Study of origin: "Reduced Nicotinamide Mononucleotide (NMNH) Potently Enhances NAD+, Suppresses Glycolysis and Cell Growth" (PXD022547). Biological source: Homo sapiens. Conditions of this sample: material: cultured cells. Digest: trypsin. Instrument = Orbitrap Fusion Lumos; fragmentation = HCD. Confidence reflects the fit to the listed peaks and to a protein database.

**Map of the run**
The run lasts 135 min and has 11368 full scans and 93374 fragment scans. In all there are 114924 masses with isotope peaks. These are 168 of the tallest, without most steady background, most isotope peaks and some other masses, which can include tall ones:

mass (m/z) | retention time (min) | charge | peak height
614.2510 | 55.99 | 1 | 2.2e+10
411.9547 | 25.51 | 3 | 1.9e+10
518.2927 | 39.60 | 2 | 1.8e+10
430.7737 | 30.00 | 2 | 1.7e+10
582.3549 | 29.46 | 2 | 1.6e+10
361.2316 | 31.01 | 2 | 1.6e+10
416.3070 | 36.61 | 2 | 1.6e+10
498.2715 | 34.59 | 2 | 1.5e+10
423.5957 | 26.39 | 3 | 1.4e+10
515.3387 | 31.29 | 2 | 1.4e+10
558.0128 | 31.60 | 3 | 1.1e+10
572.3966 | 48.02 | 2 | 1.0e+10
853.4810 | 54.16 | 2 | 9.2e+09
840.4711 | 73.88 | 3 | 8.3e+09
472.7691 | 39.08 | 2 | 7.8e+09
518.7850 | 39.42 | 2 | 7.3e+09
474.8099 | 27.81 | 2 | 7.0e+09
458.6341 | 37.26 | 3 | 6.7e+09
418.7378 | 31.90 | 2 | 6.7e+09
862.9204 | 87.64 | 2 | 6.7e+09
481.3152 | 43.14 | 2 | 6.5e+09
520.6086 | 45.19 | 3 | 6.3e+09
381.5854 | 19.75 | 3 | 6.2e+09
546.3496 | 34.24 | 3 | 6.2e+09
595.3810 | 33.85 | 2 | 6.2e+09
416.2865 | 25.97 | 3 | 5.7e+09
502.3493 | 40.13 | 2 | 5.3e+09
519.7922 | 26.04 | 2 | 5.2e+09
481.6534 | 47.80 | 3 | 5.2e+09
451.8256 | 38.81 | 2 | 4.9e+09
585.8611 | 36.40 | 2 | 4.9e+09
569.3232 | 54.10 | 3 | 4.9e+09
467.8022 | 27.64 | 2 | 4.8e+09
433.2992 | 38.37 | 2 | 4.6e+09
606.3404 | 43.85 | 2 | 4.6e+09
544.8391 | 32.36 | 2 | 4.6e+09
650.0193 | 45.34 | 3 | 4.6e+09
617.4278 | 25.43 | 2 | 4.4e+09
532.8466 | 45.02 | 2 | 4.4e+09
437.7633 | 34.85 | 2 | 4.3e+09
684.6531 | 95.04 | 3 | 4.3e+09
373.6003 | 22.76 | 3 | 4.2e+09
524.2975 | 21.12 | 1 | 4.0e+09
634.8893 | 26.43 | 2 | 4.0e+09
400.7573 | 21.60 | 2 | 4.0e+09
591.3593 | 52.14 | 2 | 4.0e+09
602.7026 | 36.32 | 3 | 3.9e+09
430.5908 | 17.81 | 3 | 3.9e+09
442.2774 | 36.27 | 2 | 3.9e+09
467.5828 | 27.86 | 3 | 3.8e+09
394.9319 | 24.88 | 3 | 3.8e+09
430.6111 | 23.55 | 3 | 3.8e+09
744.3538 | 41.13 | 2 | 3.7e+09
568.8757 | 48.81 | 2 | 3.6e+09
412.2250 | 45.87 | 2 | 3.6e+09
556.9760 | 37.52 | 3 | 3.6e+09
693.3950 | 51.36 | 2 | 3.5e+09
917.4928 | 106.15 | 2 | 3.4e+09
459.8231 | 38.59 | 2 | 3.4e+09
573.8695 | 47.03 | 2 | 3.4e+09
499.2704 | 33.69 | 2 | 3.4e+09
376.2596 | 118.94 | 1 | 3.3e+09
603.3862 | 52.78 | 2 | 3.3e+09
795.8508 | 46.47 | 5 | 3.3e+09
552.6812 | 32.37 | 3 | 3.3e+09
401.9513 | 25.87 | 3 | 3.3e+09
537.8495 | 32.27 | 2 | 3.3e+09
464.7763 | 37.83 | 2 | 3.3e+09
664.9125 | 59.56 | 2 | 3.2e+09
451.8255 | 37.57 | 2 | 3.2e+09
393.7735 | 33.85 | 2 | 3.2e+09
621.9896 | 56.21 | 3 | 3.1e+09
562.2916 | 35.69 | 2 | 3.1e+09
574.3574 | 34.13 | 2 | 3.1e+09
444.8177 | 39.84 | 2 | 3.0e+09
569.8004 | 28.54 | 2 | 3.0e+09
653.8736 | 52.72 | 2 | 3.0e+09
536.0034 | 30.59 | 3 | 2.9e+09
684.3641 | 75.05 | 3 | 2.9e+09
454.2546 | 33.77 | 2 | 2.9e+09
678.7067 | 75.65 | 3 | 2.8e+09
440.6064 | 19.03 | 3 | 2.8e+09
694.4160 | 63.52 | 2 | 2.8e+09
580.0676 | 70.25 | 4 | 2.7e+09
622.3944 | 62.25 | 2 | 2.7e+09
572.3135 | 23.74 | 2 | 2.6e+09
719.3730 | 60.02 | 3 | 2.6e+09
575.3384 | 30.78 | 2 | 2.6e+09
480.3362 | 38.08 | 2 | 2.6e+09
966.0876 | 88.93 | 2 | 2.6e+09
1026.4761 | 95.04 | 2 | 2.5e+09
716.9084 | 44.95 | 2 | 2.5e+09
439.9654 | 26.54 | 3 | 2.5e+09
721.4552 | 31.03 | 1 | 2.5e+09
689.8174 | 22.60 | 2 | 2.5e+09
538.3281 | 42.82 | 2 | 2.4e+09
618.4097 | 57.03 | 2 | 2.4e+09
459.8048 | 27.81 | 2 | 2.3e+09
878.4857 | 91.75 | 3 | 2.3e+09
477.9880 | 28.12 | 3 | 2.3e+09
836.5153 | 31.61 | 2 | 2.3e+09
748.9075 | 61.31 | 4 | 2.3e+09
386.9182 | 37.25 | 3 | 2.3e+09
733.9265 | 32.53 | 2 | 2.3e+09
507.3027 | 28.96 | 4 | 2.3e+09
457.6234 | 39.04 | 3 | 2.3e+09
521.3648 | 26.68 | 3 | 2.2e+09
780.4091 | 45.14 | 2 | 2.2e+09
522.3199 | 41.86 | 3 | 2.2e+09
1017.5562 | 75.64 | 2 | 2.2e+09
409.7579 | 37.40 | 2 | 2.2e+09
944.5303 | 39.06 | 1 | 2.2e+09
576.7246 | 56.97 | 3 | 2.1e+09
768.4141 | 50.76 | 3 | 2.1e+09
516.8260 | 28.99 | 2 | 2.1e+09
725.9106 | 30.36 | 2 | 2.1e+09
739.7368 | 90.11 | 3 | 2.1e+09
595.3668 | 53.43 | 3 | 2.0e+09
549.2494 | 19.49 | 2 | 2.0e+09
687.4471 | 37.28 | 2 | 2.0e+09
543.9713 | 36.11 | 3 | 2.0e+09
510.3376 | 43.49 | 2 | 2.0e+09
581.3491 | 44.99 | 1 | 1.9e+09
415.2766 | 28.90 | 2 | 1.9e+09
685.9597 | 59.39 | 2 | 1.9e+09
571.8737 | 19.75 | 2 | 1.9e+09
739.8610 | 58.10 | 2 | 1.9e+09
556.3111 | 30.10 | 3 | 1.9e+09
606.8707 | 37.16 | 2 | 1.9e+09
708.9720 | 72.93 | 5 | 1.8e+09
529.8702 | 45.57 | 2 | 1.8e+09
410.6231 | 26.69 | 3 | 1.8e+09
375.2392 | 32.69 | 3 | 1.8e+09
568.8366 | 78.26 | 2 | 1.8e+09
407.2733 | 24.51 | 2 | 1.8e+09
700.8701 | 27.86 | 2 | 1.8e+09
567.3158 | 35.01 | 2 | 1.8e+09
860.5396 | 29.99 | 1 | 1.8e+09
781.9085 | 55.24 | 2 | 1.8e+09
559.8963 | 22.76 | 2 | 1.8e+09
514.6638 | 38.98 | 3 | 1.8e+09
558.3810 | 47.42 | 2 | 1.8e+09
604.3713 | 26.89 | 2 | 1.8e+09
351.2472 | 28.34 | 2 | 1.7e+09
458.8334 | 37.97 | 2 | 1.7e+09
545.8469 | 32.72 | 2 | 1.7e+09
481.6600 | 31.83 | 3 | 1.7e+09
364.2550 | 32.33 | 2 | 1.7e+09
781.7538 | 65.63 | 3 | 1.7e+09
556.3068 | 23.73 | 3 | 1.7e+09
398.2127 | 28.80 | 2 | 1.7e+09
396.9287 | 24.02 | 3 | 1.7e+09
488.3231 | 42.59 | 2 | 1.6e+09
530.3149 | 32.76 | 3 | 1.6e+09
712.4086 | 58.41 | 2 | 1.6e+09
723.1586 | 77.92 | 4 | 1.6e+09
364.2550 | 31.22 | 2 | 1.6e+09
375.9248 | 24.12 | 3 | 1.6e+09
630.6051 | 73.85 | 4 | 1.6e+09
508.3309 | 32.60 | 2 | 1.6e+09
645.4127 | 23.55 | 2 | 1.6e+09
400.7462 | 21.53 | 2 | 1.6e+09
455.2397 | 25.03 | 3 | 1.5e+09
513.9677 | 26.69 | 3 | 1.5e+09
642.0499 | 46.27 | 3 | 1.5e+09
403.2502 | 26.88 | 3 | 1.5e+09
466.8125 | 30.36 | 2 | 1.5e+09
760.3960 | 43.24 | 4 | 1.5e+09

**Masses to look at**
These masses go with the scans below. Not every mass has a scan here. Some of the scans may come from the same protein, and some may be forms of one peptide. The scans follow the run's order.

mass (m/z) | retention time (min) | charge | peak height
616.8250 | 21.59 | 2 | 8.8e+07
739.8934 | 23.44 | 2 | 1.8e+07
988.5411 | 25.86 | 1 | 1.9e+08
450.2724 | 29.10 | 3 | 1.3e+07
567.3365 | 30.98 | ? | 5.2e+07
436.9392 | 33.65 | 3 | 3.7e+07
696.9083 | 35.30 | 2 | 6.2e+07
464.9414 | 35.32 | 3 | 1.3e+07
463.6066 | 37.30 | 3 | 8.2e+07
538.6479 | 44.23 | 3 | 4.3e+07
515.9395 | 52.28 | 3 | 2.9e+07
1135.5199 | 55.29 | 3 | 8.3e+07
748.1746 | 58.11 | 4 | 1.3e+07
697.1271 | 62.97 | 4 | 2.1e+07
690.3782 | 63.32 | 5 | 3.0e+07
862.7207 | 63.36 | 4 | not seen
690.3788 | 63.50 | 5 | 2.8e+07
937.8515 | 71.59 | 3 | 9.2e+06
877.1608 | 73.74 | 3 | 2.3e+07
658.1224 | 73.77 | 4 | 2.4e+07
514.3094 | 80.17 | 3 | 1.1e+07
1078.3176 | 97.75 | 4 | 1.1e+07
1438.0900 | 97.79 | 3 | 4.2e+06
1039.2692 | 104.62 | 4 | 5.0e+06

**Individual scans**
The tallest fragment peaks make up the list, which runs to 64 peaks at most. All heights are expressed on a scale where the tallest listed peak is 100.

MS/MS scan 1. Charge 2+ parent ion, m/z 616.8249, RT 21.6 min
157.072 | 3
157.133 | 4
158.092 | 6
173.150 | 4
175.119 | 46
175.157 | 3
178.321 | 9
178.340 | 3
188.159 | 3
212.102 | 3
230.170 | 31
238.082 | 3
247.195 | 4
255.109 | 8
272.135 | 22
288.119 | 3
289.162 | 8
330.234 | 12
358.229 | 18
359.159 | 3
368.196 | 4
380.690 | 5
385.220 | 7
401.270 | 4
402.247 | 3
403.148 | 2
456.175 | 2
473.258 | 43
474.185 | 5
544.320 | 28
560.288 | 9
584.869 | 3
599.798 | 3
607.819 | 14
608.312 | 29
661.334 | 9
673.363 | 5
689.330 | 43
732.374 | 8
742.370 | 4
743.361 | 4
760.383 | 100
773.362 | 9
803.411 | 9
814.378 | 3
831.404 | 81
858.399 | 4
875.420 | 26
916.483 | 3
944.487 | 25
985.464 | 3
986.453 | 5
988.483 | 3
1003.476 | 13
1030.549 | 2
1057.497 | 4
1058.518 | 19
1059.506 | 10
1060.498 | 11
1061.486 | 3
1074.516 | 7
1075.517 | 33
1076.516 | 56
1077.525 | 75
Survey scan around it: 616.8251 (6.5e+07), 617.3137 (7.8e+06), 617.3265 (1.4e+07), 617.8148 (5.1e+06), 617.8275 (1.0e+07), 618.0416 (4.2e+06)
Matched peaks: 175.119 y1; 289.162 y2; 402.247 y3; 544.320 y5; 673.363 y6; 875.420 y8; 358.229 b1; 473.258 b2; 560.288 b3; 689.330 b4; 831.404 b6; 944.487 b7; 158.092 y1-NH3; 272.135 y2-NH3; 385.220 y3-NH3; 743.361 y7-NH3; 858.399 y8-NH3; 814.378 b6-NH3; 330.234 a1; 661.334 a4; 803.411 a6; 607.819 prec-H2O^2+; 608.312 prec-NH3^2+; 288.119 internal-SEA; 359.159 internal-SEAA; 403.148 internal-DSEA; 230.170 cleaved tag
Proposed peptides: {"[+229.1629]-QDSEAAINR": "high, 99%"}
Protein: Ferritin heavy chain (FTH1, P02794)

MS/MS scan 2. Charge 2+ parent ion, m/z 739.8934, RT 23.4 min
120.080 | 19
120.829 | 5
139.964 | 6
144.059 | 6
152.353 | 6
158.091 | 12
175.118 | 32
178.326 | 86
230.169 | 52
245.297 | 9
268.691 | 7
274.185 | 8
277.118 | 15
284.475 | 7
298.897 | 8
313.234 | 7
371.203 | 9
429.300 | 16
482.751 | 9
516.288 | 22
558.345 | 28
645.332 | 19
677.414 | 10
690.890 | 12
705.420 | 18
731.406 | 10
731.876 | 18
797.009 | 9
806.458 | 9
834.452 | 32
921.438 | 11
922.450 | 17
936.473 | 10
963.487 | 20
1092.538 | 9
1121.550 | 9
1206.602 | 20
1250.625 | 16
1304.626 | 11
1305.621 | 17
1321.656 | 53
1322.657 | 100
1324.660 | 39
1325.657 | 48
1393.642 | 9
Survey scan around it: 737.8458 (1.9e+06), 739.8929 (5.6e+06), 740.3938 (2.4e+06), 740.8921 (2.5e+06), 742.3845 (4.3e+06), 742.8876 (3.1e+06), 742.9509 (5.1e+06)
Matched peaks: 175.118 y1; 274.185 y2; 516.288 y4; 645.332 y5; 921.438 y7; 429.300 b2; 558.345 b3; 705.420 b4; 834.452 b5; 963.487 b6; 158.091 y1-NH3; 371.203 y3-NH3; 677.414 a4; 806.458 a5; 120.080 Imm-F; 230.169 cleaved tag
Proposed peptides: {"K[+229.1629]AEFEEQNVR": "medium, 75%", "[+229.1629]-KAEFEEQNVR": "very low, 15%"}
Localization is not certain.
Protein: CGG triplet repeat-binding protein 1 (CGGBP1, Q9UFW8)

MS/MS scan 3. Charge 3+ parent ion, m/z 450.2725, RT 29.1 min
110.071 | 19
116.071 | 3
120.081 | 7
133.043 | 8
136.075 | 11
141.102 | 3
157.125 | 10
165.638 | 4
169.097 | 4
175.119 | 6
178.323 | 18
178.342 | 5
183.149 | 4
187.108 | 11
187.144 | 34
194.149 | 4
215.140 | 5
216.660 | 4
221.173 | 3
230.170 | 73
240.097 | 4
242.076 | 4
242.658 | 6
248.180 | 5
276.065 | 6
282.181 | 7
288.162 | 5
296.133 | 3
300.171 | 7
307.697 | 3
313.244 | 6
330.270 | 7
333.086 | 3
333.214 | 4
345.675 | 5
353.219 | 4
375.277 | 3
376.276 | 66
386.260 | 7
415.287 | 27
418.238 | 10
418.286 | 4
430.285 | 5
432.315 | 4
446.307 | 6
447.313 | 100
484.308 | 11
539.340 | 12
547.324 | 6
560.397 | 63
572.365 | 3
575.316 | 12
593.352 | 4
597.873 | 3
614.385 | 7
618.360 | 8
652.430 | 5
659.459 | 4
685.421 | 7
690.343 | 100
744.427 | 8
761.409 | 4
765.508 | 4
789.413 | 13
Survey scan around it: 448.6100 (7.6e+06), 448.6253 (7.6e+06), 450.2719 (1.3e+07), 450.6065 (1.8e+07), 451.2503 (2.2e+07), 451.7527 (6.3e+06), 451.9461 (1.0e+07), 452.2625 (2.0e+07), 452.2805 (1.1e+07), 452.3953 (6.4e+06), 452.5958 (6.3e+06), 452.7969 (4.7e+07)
Matched peaks: 376.276 y1; 447.313 y2; 560.397 y3; 659.459 y4; 415.287 b2; 575.316 b3; 288.162 b3^2+; 690.343 b4; 345.675 b4^2+; 789.413 b5; 430.285 y2-NH3; 330.270 a1; 547.324 a3; 276.065 internal-C[+57.0215]D; 333.086 internal-GC[+57.0215]D; 133.043 Imm-C(cam); 230.170 cleaved tag
Proposed peptides: {"K[+229.1629]GC[+57.0215]DVLAK[+229.1629]": "medium, 80%", "[+229.1629]-KGC[+57.0215]DVLAK[+229.1629]": "very low, 5%"}
Localization is not certain.
Protein: Probable ATP-dependent RNA helicase DDX23 (DDX23, Q9BUQ8)

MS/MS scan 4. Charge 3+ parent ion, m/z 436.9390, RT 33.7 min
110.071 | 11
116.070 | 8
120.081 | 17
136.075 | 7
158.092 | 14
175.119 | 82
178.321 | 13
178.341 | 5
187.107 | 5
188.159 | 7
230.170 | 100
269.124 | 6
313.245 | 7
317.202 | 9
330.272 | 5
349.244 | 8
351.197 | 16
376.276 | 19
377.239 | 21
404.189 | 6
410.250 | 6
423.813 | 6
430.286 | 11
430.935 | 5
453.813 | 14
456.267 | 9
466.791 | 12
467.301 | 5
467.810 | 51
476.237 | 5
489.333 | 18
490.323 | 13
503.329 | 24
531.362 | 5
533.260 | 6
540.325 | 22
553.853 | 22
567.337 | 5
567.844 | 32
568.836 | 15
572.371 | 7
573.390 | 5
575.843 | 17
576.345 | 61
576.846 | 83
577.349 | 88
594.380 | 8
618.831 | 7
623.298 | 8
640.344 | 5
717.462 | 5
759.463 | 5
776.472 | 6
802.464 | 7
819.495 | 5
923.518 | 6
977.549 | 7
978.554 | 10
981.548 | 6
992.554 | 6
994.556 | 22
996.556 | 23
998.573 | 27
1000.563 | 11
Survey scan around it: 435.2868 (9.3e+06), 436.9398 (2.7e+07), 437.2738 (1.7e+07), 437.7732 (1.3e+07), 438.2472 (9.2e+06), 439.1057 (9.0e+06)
Matched peaks: 175.119 y1; 819.495 y5; 410.250 y5^2+; 466.791 y6^2+; 377.239 b1; 490.323 b2; 577.349 b3; 467.810 b4^2+; 503.329 b5^2+; 567.844 b6^2+; 158.092 y1-NH3; 802.464 y5-NH3; 349.244 a1; 430.935 prec-H2O^3+; 120.081 Imm-F; 230.170 cleaved tag
Proposed peptides: {"[+229.1629]-FLSK[+229.1629]AER": "high, 99%"}
Protein: Probable ATP-dependent RNA helicase DDX23 (DDX23, Q9BUQ8)

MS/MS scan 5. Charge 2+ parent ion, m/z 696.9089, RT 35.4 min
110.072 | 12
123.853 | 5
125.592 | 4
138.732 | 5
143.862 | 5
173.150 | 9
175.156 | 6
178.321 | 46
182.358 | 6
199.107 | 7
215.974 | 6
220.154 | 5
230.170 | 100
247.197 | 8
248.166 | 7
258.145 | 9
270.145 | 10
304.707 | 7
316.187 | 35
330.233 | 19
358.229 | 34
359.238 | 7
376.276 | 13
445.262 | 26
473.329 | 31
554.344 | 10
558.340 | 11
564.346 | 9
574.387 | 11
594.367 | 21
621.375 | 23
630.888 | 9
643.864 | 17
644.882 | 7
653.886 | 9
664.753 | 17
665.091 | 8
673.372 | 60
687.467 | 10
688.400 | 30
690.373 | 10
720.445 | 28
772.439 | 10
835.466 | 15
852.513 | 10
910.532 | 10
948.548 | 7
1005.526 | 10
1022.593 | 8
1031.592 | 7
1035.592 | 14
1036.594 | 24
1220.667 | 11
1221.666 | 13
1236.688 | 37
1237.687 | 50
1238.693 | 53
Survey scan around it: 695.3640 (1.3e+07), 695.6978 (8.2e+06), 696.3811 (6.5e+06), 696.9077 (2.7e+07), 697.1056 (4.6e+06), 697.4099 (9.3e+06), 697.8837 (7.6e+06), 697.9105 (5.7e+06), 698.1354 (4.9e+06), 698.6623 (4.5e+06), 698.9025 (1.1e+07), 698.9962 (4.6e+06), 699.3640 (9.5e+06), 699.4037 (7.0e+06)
Matched peaks: 564.346 y3; 621.375 y4; 720.445 y5; 835.466 y6; 948.548 y7; 1035.592 y8; 358.229 b1; 445.262 b2; 558.340 b3; 673.372 b4; 772.439 b5; 330.233 a1; 688.400 prec-NH3^2+; 230.170 cleaved tag
Proposed peptides: {"[+229.1629]-QSIDVGK[+229.1629]TS": "high, 99%"}
Protein: Adrenodoxin, mitochondrial (FDX1, P10109)

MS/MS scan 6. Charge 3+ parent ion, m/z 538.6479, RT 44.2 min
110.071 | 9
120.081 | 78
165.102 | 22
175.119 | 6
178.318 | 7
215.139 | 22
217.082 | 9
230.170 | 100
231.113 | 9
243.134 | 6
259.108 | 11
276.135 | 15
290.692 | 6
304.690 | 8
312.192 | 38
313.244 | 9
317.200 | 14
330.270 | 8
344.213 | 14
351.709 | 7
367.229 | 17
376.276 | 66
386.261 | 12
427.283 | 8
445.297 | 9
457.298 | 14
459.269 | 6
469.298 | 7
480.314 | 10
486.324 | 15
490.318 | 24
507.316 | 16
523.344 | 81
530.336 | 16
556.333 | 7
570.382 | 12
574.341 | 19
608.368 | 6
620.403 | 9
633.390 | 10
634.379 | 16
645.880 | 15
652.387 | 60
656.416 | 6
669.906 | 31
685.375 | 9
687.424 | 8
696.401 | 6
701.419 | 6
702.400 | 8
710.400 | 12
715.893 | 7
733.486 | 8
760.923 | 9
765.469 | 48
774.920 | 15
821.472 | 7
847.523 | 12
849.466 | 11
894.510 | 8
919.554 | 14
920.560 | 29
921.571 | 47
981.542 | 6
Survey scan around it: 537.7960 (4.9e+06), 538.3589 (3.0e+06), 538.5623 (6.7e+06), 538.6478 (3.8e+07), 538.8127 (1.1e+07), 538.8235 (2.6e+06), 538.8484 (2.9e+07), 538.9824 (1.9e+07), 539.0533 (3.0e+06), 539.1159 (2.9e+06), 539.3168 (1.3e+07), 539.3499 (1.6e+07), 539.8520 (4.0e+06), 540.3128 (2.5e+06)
Matched peaks: 376.276 y1; 523.344 y2; 652.387 y3; 765.469 y4; 894.510 y5; 981.542 y6; 669.906 y7^2+; 276.135 b2; 633.390 b3; 317.200 b3^2+; 849.466 b5; 634.379 y3-H2O; 259.108 b2-NH3; 351.709 b4-H2O^2+; 821.472 a5; 215.139 internal-EL-CO; 217.082 internal-SE; 243.134 internal-EL; 445.297 internal-K[+229.1629]S; 486.324 internal-QK[+229.1629]; 556.333 internal-K[+229.1629]SE-H2O; 574.341 internal-K[+229.1629]SE; 687.424 internal-K[+229.1629]SEL; 702.400 internal-QK[+229.1629]SE; 120.081 Imm-F; 230.170 cleaved tag
Proposed peptides: {"FQK[+229.1629]SELEFK[+229.1629]": "high, 99%"}
Protein: N-acetylneuraminate-9-phosphate synthase (NANS, Q9NR45)

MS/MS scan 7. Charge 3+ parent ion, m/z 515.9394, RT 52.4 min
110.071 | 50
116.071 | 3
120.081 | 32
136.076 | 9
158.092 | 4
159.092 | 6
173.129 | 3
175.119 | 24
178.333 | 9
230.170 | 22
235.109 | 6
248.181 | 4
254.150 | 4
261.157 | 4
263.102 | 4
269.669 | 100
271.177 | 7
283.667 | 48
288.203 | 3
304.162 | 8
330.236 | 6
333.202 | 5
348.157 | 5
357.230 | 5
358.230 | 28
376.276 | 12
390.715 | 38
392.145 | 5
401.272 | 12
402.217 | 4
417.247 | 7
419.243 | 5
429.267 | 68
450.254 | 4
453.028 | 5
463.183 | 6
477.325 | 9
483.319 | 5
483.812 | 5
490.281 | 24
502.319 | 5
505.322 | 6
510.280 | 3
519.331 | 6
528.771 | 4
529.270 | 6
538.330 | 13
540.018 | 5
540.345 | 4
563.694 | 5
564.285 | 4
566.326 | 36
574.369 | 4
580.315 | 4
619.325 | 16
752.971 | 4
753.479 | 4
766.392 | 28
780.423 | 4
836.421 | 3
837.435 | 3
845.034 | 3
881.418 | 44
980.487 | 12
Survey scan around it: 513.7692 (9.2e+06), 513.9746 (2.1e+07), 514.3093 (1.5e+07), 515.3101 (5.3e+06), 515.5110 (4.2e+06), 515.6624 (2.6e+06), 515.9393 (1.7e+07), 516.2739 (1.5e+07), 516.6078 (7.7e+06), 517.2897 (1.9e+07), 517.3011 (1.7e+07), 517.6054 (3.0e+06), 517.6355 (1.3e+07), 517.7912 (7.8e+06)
Matched peaks: 175.119 y1; 288.203 y2; 419.243 y3; 490.281 y4; 619.325 y5; 766.392 y6; 881.418 y7; 980.487 y8; 358.230 b1; 429.267 b2; 566.326 b3; 283.667 b3^2+; 333.202 b4^2+; 780.423 b5; 390.715 b5^2+; 528.771 b7^2+; 564.285 b8^2+; 158.092 y1-NH3; 271.177 y2-NH3; 402.217 y3-NH3; 330.236 a1; 401.272 a2; 538.330 a3; 235.109 internal-DF-CO; 263.102 internal-DF; 348.157 internal-FEA; 392.145 internal-DFE; 463.183 internal-DFEA; 110.071 Imm-H; 120.081 Imm-F; 230.170 cleaved tag
Proposed peptides: {"[+229.1629]-QAHVDFEAMLR": "high, 99%"}
Protein: Splicing factor YJU2 (YJU2, Q9BW85)

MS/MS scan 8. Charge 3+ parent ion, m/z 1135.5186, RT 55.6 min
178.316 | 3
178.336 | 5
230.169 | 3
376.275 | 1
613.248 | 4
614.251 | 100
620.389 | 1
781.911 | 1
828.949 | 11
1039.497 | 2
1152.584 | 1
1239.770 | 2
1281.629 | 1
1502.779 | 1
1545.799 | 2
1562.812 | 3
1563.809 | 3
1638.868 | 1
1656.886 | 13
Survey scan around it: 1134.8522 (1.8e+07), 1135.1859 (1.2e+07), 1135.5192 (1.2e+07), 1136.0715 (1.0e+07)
Matched peaks: none made
Proposed peptides: no peptide assigned

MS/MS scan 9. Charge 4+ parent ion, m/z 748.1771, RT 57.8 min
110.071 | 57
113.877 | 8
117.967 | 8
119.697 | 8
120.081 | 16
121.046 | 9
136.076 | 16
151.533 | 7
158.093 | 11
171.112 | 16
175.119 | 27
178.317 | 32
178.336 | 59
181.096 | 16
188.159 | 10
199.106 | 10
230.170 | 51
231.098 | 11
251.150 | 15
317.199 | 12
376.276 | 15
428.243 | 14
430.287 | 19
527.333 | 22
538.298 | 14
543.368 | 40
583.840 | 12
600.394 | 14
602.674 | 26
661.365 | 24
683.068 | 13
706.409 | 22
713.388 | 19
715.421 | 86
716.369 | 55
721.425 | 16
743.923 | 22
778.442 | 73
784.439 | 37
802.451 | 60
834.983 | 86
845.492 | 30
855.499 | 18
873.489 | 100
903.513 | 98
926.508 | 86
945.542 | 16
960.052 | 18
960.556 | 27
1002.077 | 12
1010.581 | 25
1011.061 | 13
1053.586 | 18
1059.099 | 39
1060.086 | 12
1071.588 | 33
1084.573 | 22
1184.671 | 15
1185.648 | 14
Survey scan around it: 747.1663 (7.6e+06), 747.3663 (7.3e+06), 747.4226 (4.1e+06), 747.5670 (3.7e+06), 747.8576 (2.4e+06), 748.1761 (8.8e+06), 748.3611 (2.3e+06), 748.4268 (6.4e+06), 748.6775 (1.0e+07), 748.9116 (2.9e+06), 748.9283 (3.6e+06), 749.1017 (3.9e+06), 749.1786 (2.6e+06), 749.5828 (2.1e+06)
Matched peaks: 175.119 y1; 527.333 y5; 926.508 y9; 1084.573 y11; 721.425 y12^2+; 778.442 y13^2+; 834.983 y14^2+; 903.513 y15^2+; 602.674 y15^3+; 960.052 y16^2+; 1010.581 y17^2+; 1059.099 y18^2+; 706.409 y18^3+; 317.199 b1; 430.287 b2; 543.368 b3; 600.394 b4; 715.421 b5; 802.451 b6; 873.489 b7; 1071.588 b9; 1184.671 b10; 661.365 b11^2+; 158.093 y1-NH3; 1002.077 y17-NH3^2+; 784.439 b6-H2O; 1053.586 b9-H2O; 845.492 a7; 743.923 prec-NH3^4+; 171.112 internal-LG; 181.096 internal-PT-H2O; 199.106 internal-PT; 251.150 internal-LH; 110.071 Imm-H; 230.170 cleaved tag; 960.556 y16^2+ isotope
Proposed peptides: {"[+229.1629]-SLLGDSAPTLHLNK[+229.1629]GTPSQSPVVGR": "high, 99%"}
Protein: Arf-GAP domain and FG repeat-containing protein 1 (AGFG1, P52594)

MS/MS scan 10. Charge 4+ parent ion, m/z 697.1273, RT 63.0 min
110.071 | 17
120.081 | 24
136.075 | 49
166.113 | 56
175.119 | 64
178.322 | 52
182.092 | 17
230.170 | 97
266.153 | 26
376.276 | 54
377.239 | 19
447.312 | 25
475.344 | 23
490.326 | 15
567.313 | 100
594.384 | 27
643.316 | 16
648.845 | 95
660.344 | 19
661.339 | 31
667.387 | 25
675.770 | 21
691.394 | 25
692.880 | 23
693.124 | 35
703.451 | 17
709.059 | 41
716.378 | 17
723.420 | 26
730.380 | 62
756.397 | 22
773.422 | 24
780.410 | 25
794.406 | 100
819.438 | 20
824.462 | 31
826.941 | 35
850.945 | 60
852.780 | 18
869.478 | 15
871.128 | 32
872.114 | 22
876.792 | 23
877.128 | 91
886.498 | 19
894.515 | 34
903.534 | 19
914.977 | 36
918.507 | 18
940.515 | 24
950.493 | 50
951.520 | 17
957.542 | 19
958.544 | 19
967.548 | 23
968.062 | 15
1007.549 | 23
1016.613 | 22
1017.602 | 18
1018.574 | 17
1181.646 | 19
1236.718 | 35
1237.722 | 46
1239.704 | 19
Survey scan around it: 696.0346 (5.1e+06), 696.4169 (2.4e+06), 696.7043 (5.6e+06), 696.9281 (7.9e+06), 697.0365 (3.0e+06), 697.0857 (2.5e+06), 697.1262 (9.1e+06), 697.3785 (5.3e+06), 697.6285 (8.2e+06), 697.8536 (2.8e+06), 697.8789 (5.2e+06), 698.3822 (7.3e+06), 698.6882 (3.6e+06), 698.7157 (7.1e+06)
Matched peaks: 175.119 y1; 166.113 y2^2+; 266.153 y4^2+; 660.344 y5; 773.422 y6; 957.542 y8; 826.941 y13^2+; 709.059 y15^3+; 661.339 b4; 567.313 b6^2+; 648.845 b7^2+; 730.380 b8^2+; 794.406 b9^2+; 850.945 b10^2+; 914.977 b11^2+; 950.493 b12^2+; 871.128 b18^3+; 756.397 y6-NH3; 869.478 y7-NH3; 940.515 y8-NH3; 643.316 b4-H2O; 136.075 Imm-Y; 230.170 cleaved tag; 958.544 y8 isotope
Proposed peptides: {"[+229.1629]-SQTDK[+229.1629]DYYQLQAILEAERR": "high, 99%"}
Protein: Rho-associated protein kinase 1 (ROCK1, Q13464)

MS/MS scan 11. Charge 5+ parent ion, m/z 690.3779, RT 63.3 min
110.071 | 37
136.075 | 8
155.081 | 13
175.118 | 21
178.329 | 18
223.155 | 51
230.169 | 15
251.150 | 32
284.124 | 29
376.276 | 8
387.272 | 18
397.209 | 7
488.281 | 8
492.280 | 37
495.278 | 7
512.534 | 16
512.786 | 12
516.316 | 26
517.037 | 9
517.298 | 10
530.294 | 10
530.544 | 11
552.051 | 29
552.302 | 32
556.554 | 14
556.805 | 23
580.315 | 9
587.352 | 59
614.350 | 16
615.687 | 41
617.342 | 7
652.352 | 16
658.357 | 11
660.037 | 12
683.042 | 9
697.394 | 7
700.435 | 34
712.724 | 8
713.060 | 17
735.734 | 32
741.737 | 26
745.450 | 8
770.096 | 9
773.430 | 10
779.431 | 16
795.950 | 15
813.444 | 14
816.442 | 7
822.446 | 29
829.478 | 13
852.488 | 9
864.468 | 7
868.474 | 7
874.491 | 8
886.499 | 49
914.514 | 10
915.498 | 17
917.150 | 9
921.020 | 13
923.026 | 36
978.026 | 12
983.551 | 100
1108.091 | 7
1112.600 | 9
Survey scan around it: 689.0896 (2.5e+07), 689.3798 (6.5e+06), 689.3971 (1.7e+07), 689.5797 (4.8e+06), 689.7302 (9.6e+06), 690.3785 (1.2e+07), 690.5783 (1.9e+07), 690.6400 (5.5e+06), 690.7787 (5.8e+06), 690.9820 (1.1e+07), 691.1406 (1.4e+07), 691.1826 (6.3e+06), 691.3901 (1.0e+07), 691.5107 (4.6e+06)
Matched peaks: 175.118 y1; 387.272 y3; 516.316 y4; 587.352 y5; 700.435 y6; 829.478 y7; 886.499 y8; 983.551 y9; 492.280 y9^2+; 1112.600 y10; 556.805 y10^2+; 251.150 b2; 580.315 b5; 921.020 b12^2+; 614.350 b12^3+; 660.037 b13^3+; 712.724 b15^3+; 741.737 b16^3+; 779.431 b17^3+; 822.446 b18^3+; 223.155 a2; 155.081 internal-PG; 284.124 internal-EPG; 397.209 internal-LEPG; 617.342 internal-K[+229.1629]GSD; 110.071 Imm-H; 230.169 cleaved tag; 713.060 b15^3+ isotope
Proposed peptides: {"HITLDK[+229.1629]TWK[+229.1629]GSDHSASLEPGELAELVR": "high, 99%"}
Protein: N-acetylneuraminate-9-phosphate synthase (NANS, Q9NR45)

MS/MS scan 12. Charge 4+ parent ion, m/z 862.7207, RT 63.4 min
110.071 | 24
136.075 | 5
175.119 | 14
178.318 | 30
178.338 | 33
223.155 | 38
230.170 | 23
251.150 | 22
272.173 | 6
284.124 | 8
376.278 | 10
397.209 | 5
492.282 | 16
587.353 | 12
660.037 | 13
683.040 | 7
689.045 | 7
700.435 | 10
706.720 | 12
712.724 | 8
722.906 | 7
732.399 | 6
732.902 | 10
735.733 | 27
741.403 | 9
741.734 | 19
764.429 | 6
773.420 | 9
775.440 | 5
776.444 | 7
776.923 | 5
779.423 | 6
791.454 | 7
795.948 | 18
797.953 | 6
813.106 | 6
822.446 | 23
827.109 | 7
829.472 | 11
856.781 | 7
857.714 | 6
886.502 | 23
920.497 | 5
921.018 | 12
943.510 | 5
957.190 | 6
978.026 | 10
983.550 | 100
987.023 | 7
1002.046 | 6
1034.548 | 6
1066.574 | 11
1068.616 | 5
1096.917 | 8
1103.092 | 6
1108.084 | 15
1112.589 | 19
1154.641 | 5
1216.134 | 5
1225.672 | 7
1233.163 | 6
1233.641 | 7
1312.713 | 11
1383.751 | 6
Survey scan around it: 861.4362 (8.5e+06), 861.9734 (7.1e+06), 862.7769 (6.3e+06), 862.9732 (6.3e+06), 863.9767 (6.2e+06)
The same neutral mass as scan 11, at another charge and at about the same time. Shared peaks include that scan's y1, y5, y6, y7, y8, y9, y9^2+ and y10.
Matched peaks: 175.119 y1; 587.353 y5; 700.435 y6; 829.472 y7; 886.502 y8; 983.550 y9; 492.282 y9^2+; 1112.589 y10; 1225.672 y11; 1312.713 y12; 1383.751 y13; 1066.574 y25^3+; 251.150 b2; 921.018 b12^2+; 660.037 b13^3+; 689.045 b14^3+; 712.724 b15^3+; 741.734 b16^3+; 779.423 b17^3+; 1233.163 b18^2+; 822.446 b18^3+; 1103.092 b16-H2O^2+; 223.155 a2; 284.124 internal-EPG; 397.209 internal-LEPG; 110.071 Imm-H; 230.170 cleaved tag
Proposed peptides: {"HITLDK[+229.1629]TWK[+229.1629]GSDHSASLEPGELAELVR": "high, 99%"}
Protein: N-acetylneuraminate-9-phosphate synthase (NANS, Q9NR45)

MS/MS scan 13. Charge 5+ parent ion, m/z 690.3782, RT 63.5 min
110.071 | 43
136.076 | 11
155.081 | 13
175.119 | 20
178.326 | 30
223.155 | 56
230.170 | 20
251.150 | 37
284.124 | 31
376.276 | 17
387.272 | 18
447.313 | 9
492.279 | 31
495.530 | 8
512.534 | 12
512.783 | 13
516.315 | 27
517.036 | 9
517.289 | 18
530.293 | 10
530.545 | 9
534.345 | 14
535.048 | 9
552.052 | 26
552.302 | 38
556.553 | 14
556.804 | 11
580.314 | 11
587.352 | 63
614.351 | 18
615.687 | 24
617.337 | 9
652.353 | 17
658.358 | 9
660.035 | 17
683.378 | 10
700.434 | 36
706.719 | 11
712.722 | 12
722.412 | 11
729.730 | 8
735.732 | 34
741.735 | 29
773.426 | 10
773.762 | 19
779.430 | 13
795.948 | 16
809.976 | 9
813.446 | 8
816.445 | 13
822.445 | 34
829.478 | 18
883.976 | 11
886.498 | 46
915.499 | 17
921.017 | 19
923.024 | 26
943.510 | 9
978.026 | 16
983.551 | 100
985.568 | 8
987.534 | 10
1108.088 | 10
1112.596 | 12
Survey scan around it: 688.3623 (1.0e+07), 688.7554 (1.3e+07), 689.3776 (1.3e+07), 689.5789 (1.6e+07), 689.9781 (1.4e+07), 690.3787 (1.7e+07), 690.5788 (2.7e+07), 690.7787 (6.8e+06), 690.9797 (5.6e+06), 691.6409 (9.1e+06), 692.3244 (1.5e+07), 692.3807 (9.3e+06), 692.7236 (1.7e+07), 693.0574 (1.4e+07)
The same neutral mass as scan 12, at another charge and at about the same time. Shared peaks include scan 12's y1, y5, y6, y7, y8, y9, y9^2+ and y10.
Matched peaks: 175.119 y1; 387.272 y3; 516.315 y4; 587.352 y5; 700.434 y6; 829.478 y7; 886.498 y8; 983.551 y9; 492.279 y9^2+; 1112.596 y10; 556.804 y10^2+; 251.150 b2; 580.314 b5; 921.017 b12^2+; 614.351 b12^3+; 660.035 b13^3+; 712.722 b15^3+; 741.735 b16^3+; 779.430 b17^3+; 822.445 b18^3+; 683.378 y13-H2O^2+; 223.155 a2; 155.081 internal-PG; 284.124 internal-EPG; 110.071 Imm-H; 230.170 cleaved tag
Proposed peptides: {"HITLDK[+229.1629]TWK[+229.1629]GSDHSASLEPGELAELVR": "high, 99%"}
Protein: N-acetylneuraminate-9-phosphate synthase (NANS, Q9NR45)

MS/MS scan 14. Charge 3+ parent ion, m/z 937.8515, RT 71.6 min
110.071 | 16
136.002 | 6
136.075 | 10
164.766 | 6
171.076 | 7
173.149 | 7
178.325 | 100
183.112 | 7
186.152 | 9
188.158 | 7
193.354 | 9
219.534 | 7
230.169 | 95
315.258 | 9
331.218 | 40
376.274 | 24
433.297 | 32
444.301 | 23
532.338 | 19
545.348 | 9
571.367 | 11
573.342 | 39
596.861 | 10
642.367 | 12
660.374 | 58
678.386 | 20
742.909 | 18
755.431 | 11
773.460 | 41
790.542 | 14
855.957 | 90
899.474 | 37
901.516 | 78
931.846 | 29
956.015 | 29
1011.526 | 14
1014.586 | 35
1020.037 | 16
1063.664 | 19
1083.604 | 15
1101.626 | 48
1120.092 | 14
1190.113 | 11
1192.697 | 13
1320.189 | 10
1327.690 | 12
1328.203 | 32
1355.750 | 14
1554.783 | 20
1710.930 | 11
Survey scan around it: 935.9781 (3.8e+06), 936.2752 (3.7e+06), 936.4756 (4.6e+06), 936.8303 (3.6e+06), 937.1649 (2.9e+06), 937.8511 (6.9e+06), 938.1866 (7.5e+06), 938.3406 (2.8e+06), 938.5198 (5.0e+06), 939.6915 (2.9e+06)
Matched peaks: 376.274 y1; 433.297 y2; 790.542 y3; 1063.664 y5; 532.338 y5^2+; 1192.697 y6; 596.861 y6^2+; 1355.750 y7; 678.386 y7^2+; 742.909 y8^2+; 1710.930 y10; 855.957 y10^2+; 899.474 y11^2+; 956.015 y12^2+; 1020.037 y13^2+; 1120.092 y15^2+; 331.218 b1; 444.301 b2; 573.342 b3; 660.374 b4; 773.460 b5; 901.516 b6; 1014.586 b7; 1101.626 b8; 1190.113 b16^2+; 1011.526 y13-NH3^2+; 642.367 b4-H2O; 1083.604 b8-H2O; 545.348 a3; 931.846 prec-H2O^3+; 136.075 Imm-Y; 230.169 cleaved tag
Proposed peptides: {"[+229.1629]-TIESIQLSPEEYEC[+57.0215]LK[+229.1629]GK[+229.1629]": "high, 99%"}
Protein: Mitochondrial ribonuclease P catalytic subunit (PRORP, O15091)

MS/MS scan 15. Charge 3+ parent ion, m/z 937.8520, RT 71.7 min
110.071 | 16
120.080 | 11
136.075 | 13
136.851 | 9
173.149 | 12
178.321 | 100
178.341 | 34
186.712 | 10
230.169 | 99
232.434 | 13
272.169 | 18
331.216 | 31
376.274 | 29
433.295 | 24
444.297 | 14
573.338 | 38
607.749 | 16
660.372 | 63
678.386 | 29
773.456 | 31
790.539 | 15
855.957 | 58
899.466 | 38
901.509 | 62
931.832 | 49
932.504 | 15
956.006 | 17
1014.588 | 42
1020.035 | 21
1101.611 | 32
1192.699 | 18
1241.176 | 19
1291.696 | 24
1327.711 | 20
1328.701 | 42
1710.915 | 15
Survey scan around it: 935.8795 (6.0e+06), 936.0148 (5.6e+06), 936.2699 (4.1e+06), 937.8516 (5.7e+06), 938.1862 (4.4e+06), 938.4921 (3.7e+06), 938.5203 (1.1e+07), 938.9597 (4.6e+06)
The same precursor as scan 14 and at about the same time. The peaks in common include that scan's y3, y6, y7^2+, y10, y10^2+, y11^2+, y12^2+ and y13^2+.
Matched peaks: 376.274 y1; 433.295 y2; 790.539 y3; 1192.699 y6; 678.386 y7^2+; 1710.915 y10; 855.957 y10^2+; 899.466 y11^2+; 956.006 y12^2+; 1020.035 y13^2+; 1241.176 y17^2+; 331.216 b1; 444.297 b2; 573.338 b3; 660.372 b4; 773.456 b5; 901.509 b6; 1014.588 b7; 1101.611 b8; 1327.711 b10; 931.832 prec-H2O^3+; 136.075 Imm-Y; 230.169 cleaved tag
Proposed peptides: {"[+229.1629]-TIESIQLSPEEYEC[+57.0215]LK[+229.1629]GK[+229.1629]": "high, 99%"}
Protein: Mitochondrial ribonuclease P catalytic subunit (PRORP, O15091)

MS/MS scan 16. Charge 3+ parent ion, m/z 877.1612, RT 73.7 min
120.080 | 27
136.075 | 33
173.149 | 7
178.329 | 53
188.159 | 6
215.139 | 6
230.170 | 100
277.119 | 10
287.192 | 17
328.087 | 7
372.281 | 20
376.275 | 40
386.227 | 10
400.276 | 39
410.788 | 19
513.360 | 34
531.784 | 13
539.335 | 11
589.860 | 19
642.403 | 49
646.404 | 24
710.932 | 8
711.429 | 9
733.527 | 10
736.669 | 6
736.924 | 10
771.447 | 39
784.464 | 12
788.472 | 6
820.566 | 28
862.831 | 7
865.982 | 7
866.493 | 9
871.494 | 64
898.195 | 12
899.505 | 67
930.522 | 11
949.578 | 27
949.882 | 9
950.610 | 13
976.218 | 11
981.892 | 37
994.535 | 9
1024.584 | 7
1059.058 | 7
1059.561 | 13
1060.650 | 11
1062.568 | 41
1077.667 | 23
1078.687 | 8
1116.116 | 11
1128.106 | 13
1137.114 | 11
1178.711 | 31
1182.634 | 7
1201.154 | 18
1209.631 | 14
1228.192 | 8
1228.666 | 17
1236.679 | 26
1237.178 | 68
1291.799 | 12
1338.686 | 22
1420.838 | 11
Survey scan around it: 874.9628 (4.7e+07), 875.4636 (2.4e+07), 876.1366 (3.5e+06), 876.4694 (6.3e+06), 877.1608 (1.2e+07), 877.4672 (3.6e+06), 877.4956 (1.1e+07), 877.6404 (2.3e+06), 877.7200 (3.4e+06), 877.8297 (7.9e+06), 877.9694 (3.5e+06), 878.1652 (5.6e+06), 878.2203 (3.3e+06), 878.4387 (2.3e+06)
Matched peaks: 376.275 y1; 733.527 y2; 820.566 y3; 410.788 y3^2+; 1077.667 y5; 539.335 y5^2+; 1178.711 y6; 589.860 y6^2+; 1291.799 y7; 646.404 y7^2+; 1420.838 y8; 710.932 y8^2+; 784.464 y9^2+; 865.982 y10^2+; 994.535 y12^2+; 1059.058 y13^2+; 287.192 b1; 400.276 b2; 513.360 b3; 642.403 b4; 771.447 b5; 899.505 b6; 1062.568 b7; 1209.631 b8; 1338.686 b9; 1060.650 y5-NH3; 372.281 a2; 871.494 prec-NH3^3+; 215.139 internal-LT; 277.119 internal-FE; 120.080 Imm-F; 136.075 Imm-Y; 230.170 cleaved tag; 711.429 y8^2+ isotope; 1059.561 y13^2+ isotope
Proposed peptides: {"[+229.1629]-GLLEEQYFELTQESK[+229.1629]K[+229.1629]": "high, 99%"}
Protein: Rho-associated protein kinase 1 (ROCK1, Q13464)

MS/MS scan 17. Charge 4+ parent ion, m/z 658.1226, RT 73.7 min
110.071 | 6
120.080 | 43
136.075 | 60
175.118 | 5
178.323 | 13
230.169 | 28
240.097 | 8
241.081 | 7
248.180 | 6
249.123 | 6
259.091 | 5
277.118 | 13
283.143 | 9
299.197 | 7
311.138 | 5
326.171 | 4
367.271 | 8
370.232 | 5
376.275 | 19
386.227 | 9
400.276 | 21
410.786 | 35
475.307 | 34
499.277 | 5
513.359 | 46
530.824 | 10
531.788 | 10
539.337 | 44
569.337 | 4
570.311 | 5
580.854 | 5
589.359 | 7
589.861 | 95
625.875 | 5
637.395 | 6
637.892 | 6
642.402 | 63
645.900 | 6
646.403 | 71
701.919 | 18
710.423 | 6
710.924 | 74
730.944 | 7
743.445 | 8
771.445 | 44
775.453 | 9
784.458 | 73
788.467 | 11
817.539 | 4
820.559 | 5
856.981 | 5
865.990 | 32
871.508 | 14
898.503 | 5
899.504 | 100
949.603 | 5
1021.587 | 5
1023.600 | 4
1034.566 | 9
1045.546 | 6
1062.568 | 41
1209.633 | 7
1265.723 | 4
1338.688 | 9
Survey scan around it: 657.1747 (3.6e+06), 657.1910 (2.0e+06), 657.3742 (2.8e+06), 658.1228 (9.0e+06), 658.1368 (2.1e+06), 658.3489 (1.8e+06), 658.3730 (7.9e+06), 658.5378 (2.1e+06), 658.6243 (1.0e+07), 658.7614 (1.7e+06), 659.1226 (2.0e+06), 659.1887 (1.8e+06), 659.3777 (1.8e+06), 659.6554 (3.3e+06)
The same neutral mass as scan 16, in a different charge state and at about the same time. Recurring here: that scan's y3, y3^2+, y5^2+, y6^2+, y7^2+, y8^2+, y9^2+ and y10^2+.
Matched peaks: 376.275 y1; 367.271 y2^2+; 820.559 y3; 410.786 y3^2+; 949.603 y4; 475.307 y4^2+; 539.337 y5^2+; 589.861 y6^2+; 646.403 y7^2+; 710.924 y8^2+; 784.458 y9^2+; 865.990 y10^2+; 400.276 b2; 513.359 b3; 642.402 b4; 771.445 b5; 899.504 b6; 1062.568 b7; 1209.633 b8; 1338.688 b9; 530.824 y5-NH3^2+; 580.854 y6-H2O^2+; 637.395 y7-H2O^2+; 637.892 y7-NH3^2+; 701.919 y8-H2O^2+; 775.453 y9-H2O^2+; 856.981 y10-H2O^2+; 1045.546 b7-NH3; 743.445 a5; 871.508 a6; 1034.566 a7; 241.081 internal-EE-H2O; 249.123 internal-FE-CO; 259.091 internal-EE; 277.118 internal-FE; 283.143 internal-YF-CO; 311.138 internal-YF; 120.080 Imm-F; 136.075 Imm-Y; 230.169 cleaved tag
Proposed peptides: {"[+229.1629]-GLLEEQYFELTQESK[+229.1629]K[+229.1629]": "high, 99%"}
Protein: Rho-associated protein kinase 1 (ROCK1, Q13464)

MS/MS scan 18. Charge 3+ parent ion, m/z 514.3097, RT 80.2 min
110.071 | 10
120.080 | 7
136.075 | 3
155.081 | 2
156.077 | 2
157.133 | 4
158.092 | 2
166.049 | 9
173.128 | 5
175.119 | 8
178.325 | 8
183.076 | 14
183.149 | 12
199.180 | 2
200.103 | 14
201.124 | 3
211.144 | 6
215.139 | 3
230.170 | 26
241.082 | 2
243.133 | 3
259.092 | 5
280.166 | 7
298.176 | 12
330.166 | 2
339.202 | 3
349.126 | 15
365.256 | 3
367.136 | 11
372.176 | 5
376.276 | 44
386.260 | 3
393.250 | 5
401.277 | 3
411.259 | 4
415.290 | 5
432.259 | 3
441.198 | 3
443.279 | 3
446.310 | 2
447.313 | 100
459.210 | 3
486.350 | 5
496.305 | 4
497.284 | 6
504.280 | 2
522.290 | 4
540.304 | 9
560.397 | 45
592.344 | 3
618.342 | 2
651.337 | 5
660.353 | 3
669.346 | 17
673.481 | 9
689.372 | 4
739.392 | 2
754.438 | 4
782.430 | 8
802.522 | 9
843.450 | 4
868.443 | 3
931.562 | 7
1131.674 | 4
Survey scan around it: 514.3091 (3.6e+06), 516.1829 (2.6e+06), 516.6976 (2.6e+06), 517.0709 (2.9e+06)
Matched peaks: 376.276 y1; 447.313 y2; 560.397 y3; 673.481 y4; 802.522 y5; 931.562 y6; 1131.674 y8; 200.103 b2; 739.392 b7; 868.443 b8; 393.250 y5-NH3^2+; 183.076 b2-NH3; 592.344 b6-H2O; 173.128 internal-LS-CO; 183.149 internal-PL-CO; 201.124 internal-LS; 211.144 internal-PL; 215.139 internal-LE-CO; 241.082 internal-EE-H2O; 243.133 internal-LE; 259.092 internal-EE; 280.166 internal-PLS-H2O; 298.176 internal-PLS; 330.166 internal-SLE; 339.202 internal-QPL; 372.176 internal-LEE; 411.259 internal-PLSL; 459.210 internal-SLEE; 540.304 internal-PLSLE; 669.346 internal-PLSLEE; 230.170 cleaved tag
Proposed peptides: {"AQPLSLEELLAK[+229.1629]": "high, 99%"}
Protein: Probable ATP-dependent RNA helicase DDX23 (DDX23, Q9BUQ8)

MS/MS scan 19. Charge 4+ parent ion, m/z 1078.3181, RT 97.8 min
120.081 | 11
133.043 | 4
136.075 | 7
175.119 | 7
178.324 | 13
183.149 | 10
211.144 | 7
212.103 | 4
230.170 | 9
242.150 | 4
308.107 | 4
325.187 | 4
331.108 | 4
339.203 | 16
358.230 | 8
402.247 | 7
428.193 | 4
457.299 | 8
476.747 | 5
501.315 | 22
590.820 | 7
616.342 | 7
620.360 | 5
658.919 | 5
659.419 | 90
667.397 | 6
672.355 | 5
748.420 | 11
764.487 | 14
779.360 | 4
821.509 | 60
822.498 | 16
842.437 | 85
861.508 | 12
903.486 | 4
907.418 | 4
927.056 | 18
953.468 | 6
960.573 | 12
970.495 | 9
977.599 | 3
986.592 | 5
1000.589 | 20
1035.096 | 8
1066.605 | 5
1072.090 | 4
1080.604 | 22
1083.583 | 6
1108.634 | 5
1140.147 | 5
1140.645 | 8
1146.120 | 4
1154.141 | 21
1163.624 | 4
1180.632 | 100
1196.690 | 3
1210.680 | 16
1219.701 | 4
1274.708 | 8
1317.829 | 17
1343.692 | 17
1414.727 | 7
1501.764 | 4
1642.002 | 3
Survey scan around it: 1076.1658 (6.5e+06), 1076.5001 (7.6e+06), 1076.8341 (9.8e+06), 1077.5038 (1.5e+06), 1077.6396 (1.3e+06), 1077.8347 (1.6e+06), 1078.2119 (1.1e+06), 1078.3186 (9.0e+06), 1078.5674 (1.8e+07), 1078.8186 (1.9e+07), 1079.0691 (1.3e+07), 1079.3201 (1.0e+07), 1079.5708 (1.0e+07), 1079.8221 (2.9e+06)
Matched peaks: 175.119 y1; 402.247 y3; 501.315 y4; 616.342 y5; 842.437 y7; 970.495 y8; 1083.583 y9; 1180.632 y10; 590.820 y10^2+; 1343.692 y11; 672.355 y11^2+; 1414.727 y12; 1501.764 y13; 358.230 b1; 457.299 b2; 620.360 b3; 748.420 b4; 861.508 b5; 960.573 b6; 1317.829 b7; 659.419 b7^2+; 764.487 b9^2+; 1642.002 b10; 821.509 b10^2+; 927.056 b12^2+; 1000.589 b13^2+; 1080.604 b14^2+; 1154.141 b15^2+; 1210.680 b16^2+; 1274.708 b17^2+; 953.468 y8-NH3; 476.747 y8-H2O^2+; 1072.090 b14-NH3^2+; 183.149 internal-PL-CO; 211.144 internal-PL; 212.103 internal-NP; 242.150 internal-QI; 308.107 internal-FC[+57.0215]; 325.187 internal-PLN; 339.203 internal-PLQ; 779.360 internal-PNFC[+57.0215]FL; 120.081 Imm-F; 133.043 Imm-C(cam); 136.075 Imm-Y; 230.170 cleaved tag
Proposed peptides: {"[+229.1629]-QVYQIVK[+229.1629]PLNPNFC[+57.0215]FLQC[+57.0215]TSAYPLQPEDVNLR": "high, 99%"}
Protein: N-acetylneuraminate-9-phosphate synthase (NANS, Q9NR45)

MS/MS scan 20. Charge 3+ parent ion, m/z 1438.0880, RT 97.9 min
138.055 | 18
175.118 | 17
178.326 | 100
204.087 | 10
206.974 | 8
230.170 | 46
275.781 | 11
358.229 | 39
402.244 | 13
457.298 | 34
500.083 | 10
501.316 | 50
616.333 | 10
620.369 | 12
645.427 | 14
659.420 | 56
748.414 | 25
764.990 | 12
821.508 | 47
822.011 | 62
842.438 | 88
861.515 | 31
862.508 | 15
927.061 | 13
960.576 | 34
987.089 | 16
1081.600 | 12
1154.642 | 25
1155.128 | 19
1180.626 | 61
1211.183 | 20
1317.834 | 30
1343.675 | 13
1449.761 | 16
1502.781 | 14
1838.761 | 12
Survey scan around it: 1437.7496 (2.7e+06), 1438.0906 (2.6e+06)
Matched peaks: 175.118 y1; 402.244 y3; 501.316 y4; 616.333 y5; 842.438 y7; 1180.626 y10; 1343.675 y11; 358.229 b1; 457.298 b2; 620.369 b3; 748.414 b4; 861.515 b5; 960.576 b6; 1317.834 b7; 659.420 b7^2+; 821.508 b10^2+; 927.061 b12^2+; 230.170 cleaved tag; 822.011 b10^2+ isotope
Proposed peptides: {"[+229.1629]-QVYQIVK[+229.1629]PLNPNFC[+57.0215]FLQC[+57.0215]TSAYPLQPEDVNLR selected as M+2": "fairly high, 95%"}
Protein: N-acetylneuraminate-9-phosphate synthase (NANS, Q9NR45)

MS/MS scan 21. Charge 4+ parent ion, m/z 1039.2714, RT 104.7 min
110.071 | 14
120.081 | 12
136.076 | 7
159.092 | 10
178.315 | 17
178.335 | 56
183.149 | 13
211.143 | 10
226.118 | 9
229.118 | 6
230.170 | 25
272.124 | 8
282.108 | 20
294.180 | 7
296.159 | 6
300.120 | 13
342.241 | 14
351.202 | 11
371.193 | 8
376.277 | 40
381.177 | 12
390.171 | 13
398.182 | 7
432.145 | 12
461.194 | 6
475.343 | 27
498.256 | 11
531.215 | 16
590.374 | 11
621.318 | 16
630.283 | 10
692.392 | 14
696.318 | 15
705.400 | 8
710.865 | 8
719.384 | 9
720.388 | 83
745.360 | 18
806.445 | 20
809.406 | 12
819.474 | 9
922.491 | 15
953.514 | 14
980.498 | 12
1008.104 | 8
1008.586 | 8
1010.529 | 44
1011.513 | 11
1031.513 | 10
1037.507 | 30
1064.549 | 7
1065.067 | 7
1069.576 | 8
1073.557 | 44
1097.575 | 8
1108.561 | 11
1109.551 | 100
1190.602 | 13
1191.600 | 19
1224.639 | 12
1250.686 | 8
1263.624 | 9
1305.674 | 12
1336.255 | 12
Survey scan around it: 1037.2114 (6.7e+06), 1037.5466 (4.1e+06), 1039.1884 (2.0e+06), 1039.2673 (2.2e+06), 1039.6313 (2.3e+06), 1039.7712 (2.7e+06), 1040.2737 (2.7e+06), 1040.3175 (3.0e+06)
Matched peaks: 376.277 y1; 475.343 y2; 590.374 y3; 705.400 y4; 806.445 y5; 953.514 y6; 1010.529 y7; 1224.639 y9; 1073.557 y18^2+; 621.318 b3; 720.388 b4; 980.498 b6; 1109.551 b7; 1064.549 y18-H2O^2+; 692.392 a4; 229.118 internal-VE; 272.124 internal-AEA; 282.108 internal-PDS-H2O; 300.120 internal-PDS; 351.202 internal-PPGV; 498.256 internal-PDSVV; 120.081 Imm-F; 136.076 Imm-Y; 230.170 cleaved tag
Proposed peptides: {"[+229.1629]-NYNVPYEPDSVVMAEAPPGVETDLIDVGFTDDVK[+229.1629]": "fairly high, 90%"}
Protein: IST1 homolog (IST1, P53990)

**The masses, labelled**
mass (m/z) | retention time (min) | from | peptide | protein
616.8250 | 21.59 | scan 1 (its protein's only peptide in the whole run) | [+229.1629]-QDSEAAINR | FTH1 (rests on one peptide)
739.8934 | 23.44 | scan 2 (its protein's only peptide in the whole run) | K[+229.1629]AEFEEQNVR (site uncertain) | CGGBP1 (rests on one peptide)
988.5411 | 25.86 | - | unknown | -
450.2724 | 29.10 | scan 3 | K[+229.1629]GC[+57.0215]DVLAK[+229.1629] (site uncertain) | DDX23
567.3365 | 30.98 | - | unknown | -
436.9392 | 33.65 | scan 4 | [+229.1629]-FLSK[+229.1629]AER | DDX23
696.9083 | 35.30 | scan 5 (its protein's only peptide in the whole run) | [+229.1629]-QSIDVGK[+229.1629]TS | FDX1 (rests on one peptide)
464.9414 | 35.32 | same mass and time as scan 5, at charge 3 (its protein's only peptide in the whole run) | [+229.1629]-QSIDVGK[+229.1629]TS | FDX1 (rests on one peptide)
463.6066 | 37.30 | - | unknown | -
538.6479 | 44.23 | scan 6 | FQK[+229.1629]SELEFK[+229.1629] | NANS
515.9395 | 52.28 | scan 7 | [+229.1629]-QAHVDFEAMLR | YJU2
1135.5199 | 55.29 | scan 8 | unknown | -
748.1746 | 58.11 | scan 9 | [+229.1629]-SLLGDSAPTLHLNK[+229.1629]GTPSQSPVVGR | AGFG1
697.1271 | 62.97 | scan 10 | [+229.1629]-SQTDK[+229.1629]DYYQLQAILEAERR | ROCK1
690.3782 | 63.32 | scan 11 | HITLDK[+229.1629]TWK[+229.1629]GSDHSASLEPGELAELVR | NANS
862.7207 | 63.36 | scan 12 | HITLDK[+229.1629]TWK[+229.1629]GSDHSASLEPGELAELVR | NANS
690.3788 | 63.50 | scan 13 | HITLDK[+229.1629]TWK[+229.1629]GSDHSASLEPGELAELVR | NANS
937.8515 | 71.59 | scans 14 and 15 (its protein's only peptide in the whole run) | [+229.1629]-TIESIQLSPEEYEC[+57.0215]LK[+229.1629]GK[+229.1629] | PRORP (rests on one peptide)
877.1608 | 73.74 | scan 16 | [+229.1629]-GLLEEQYFELTQESK[+229.1629]K[+229.1629] | ROCK1
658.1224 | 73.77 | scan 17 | [+229.1629]-GLLEEQYFELTQESK[+229.1629]K[+229.1629] | ROCK1
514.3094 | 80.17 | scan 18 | AQPLSLEELLAK[+229.1629] | DDX23
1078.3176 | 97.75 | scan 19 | [+229.1629]-QVYQIVK[+229.1629]PLNPNFC[+57.0215]FLQC[+57.0215]TSAYPLQPEDVNLR | NANS
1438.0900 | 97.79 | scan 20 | [+229.1629]-QVYQIVK[+229.1629]PLNPNFC[+57.0215]FLQC[+57.0215]TSAYPLQPEDVNLR selected as M+2 | NANS
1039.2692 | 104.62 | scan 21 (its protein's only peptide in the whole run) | [+229.1629]-NYNVPYEPDSVVMAEAPPGVETDLIDVGFTDDVK[+229.1629] | IST1 (rests on one peptide)

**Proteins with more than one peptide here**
- Scans 3, 4 and 18: 3 peptides of Probable ATP-dependent RNA helicase DDX23 (DDX23, Q9BUQ8). These scans cover residues 139-150, 163-169 and 675-682 of its 820 residues.
- Scans 6, 11, 12, 13, 19 and 20: 3 peptides of N-acetylneuraminate-9-phosphate synthase (NANS, Q9NR45). These scans cover residues 53-61, 167-198 and 238-264 of its 359 residues.
- Scans 10, 16 and 17: 2 peptides of Rho-associated protein kinase 1 (ROCK1, Q13464). These scans cover residues 597-615 and 907-922 of its 1354 residues.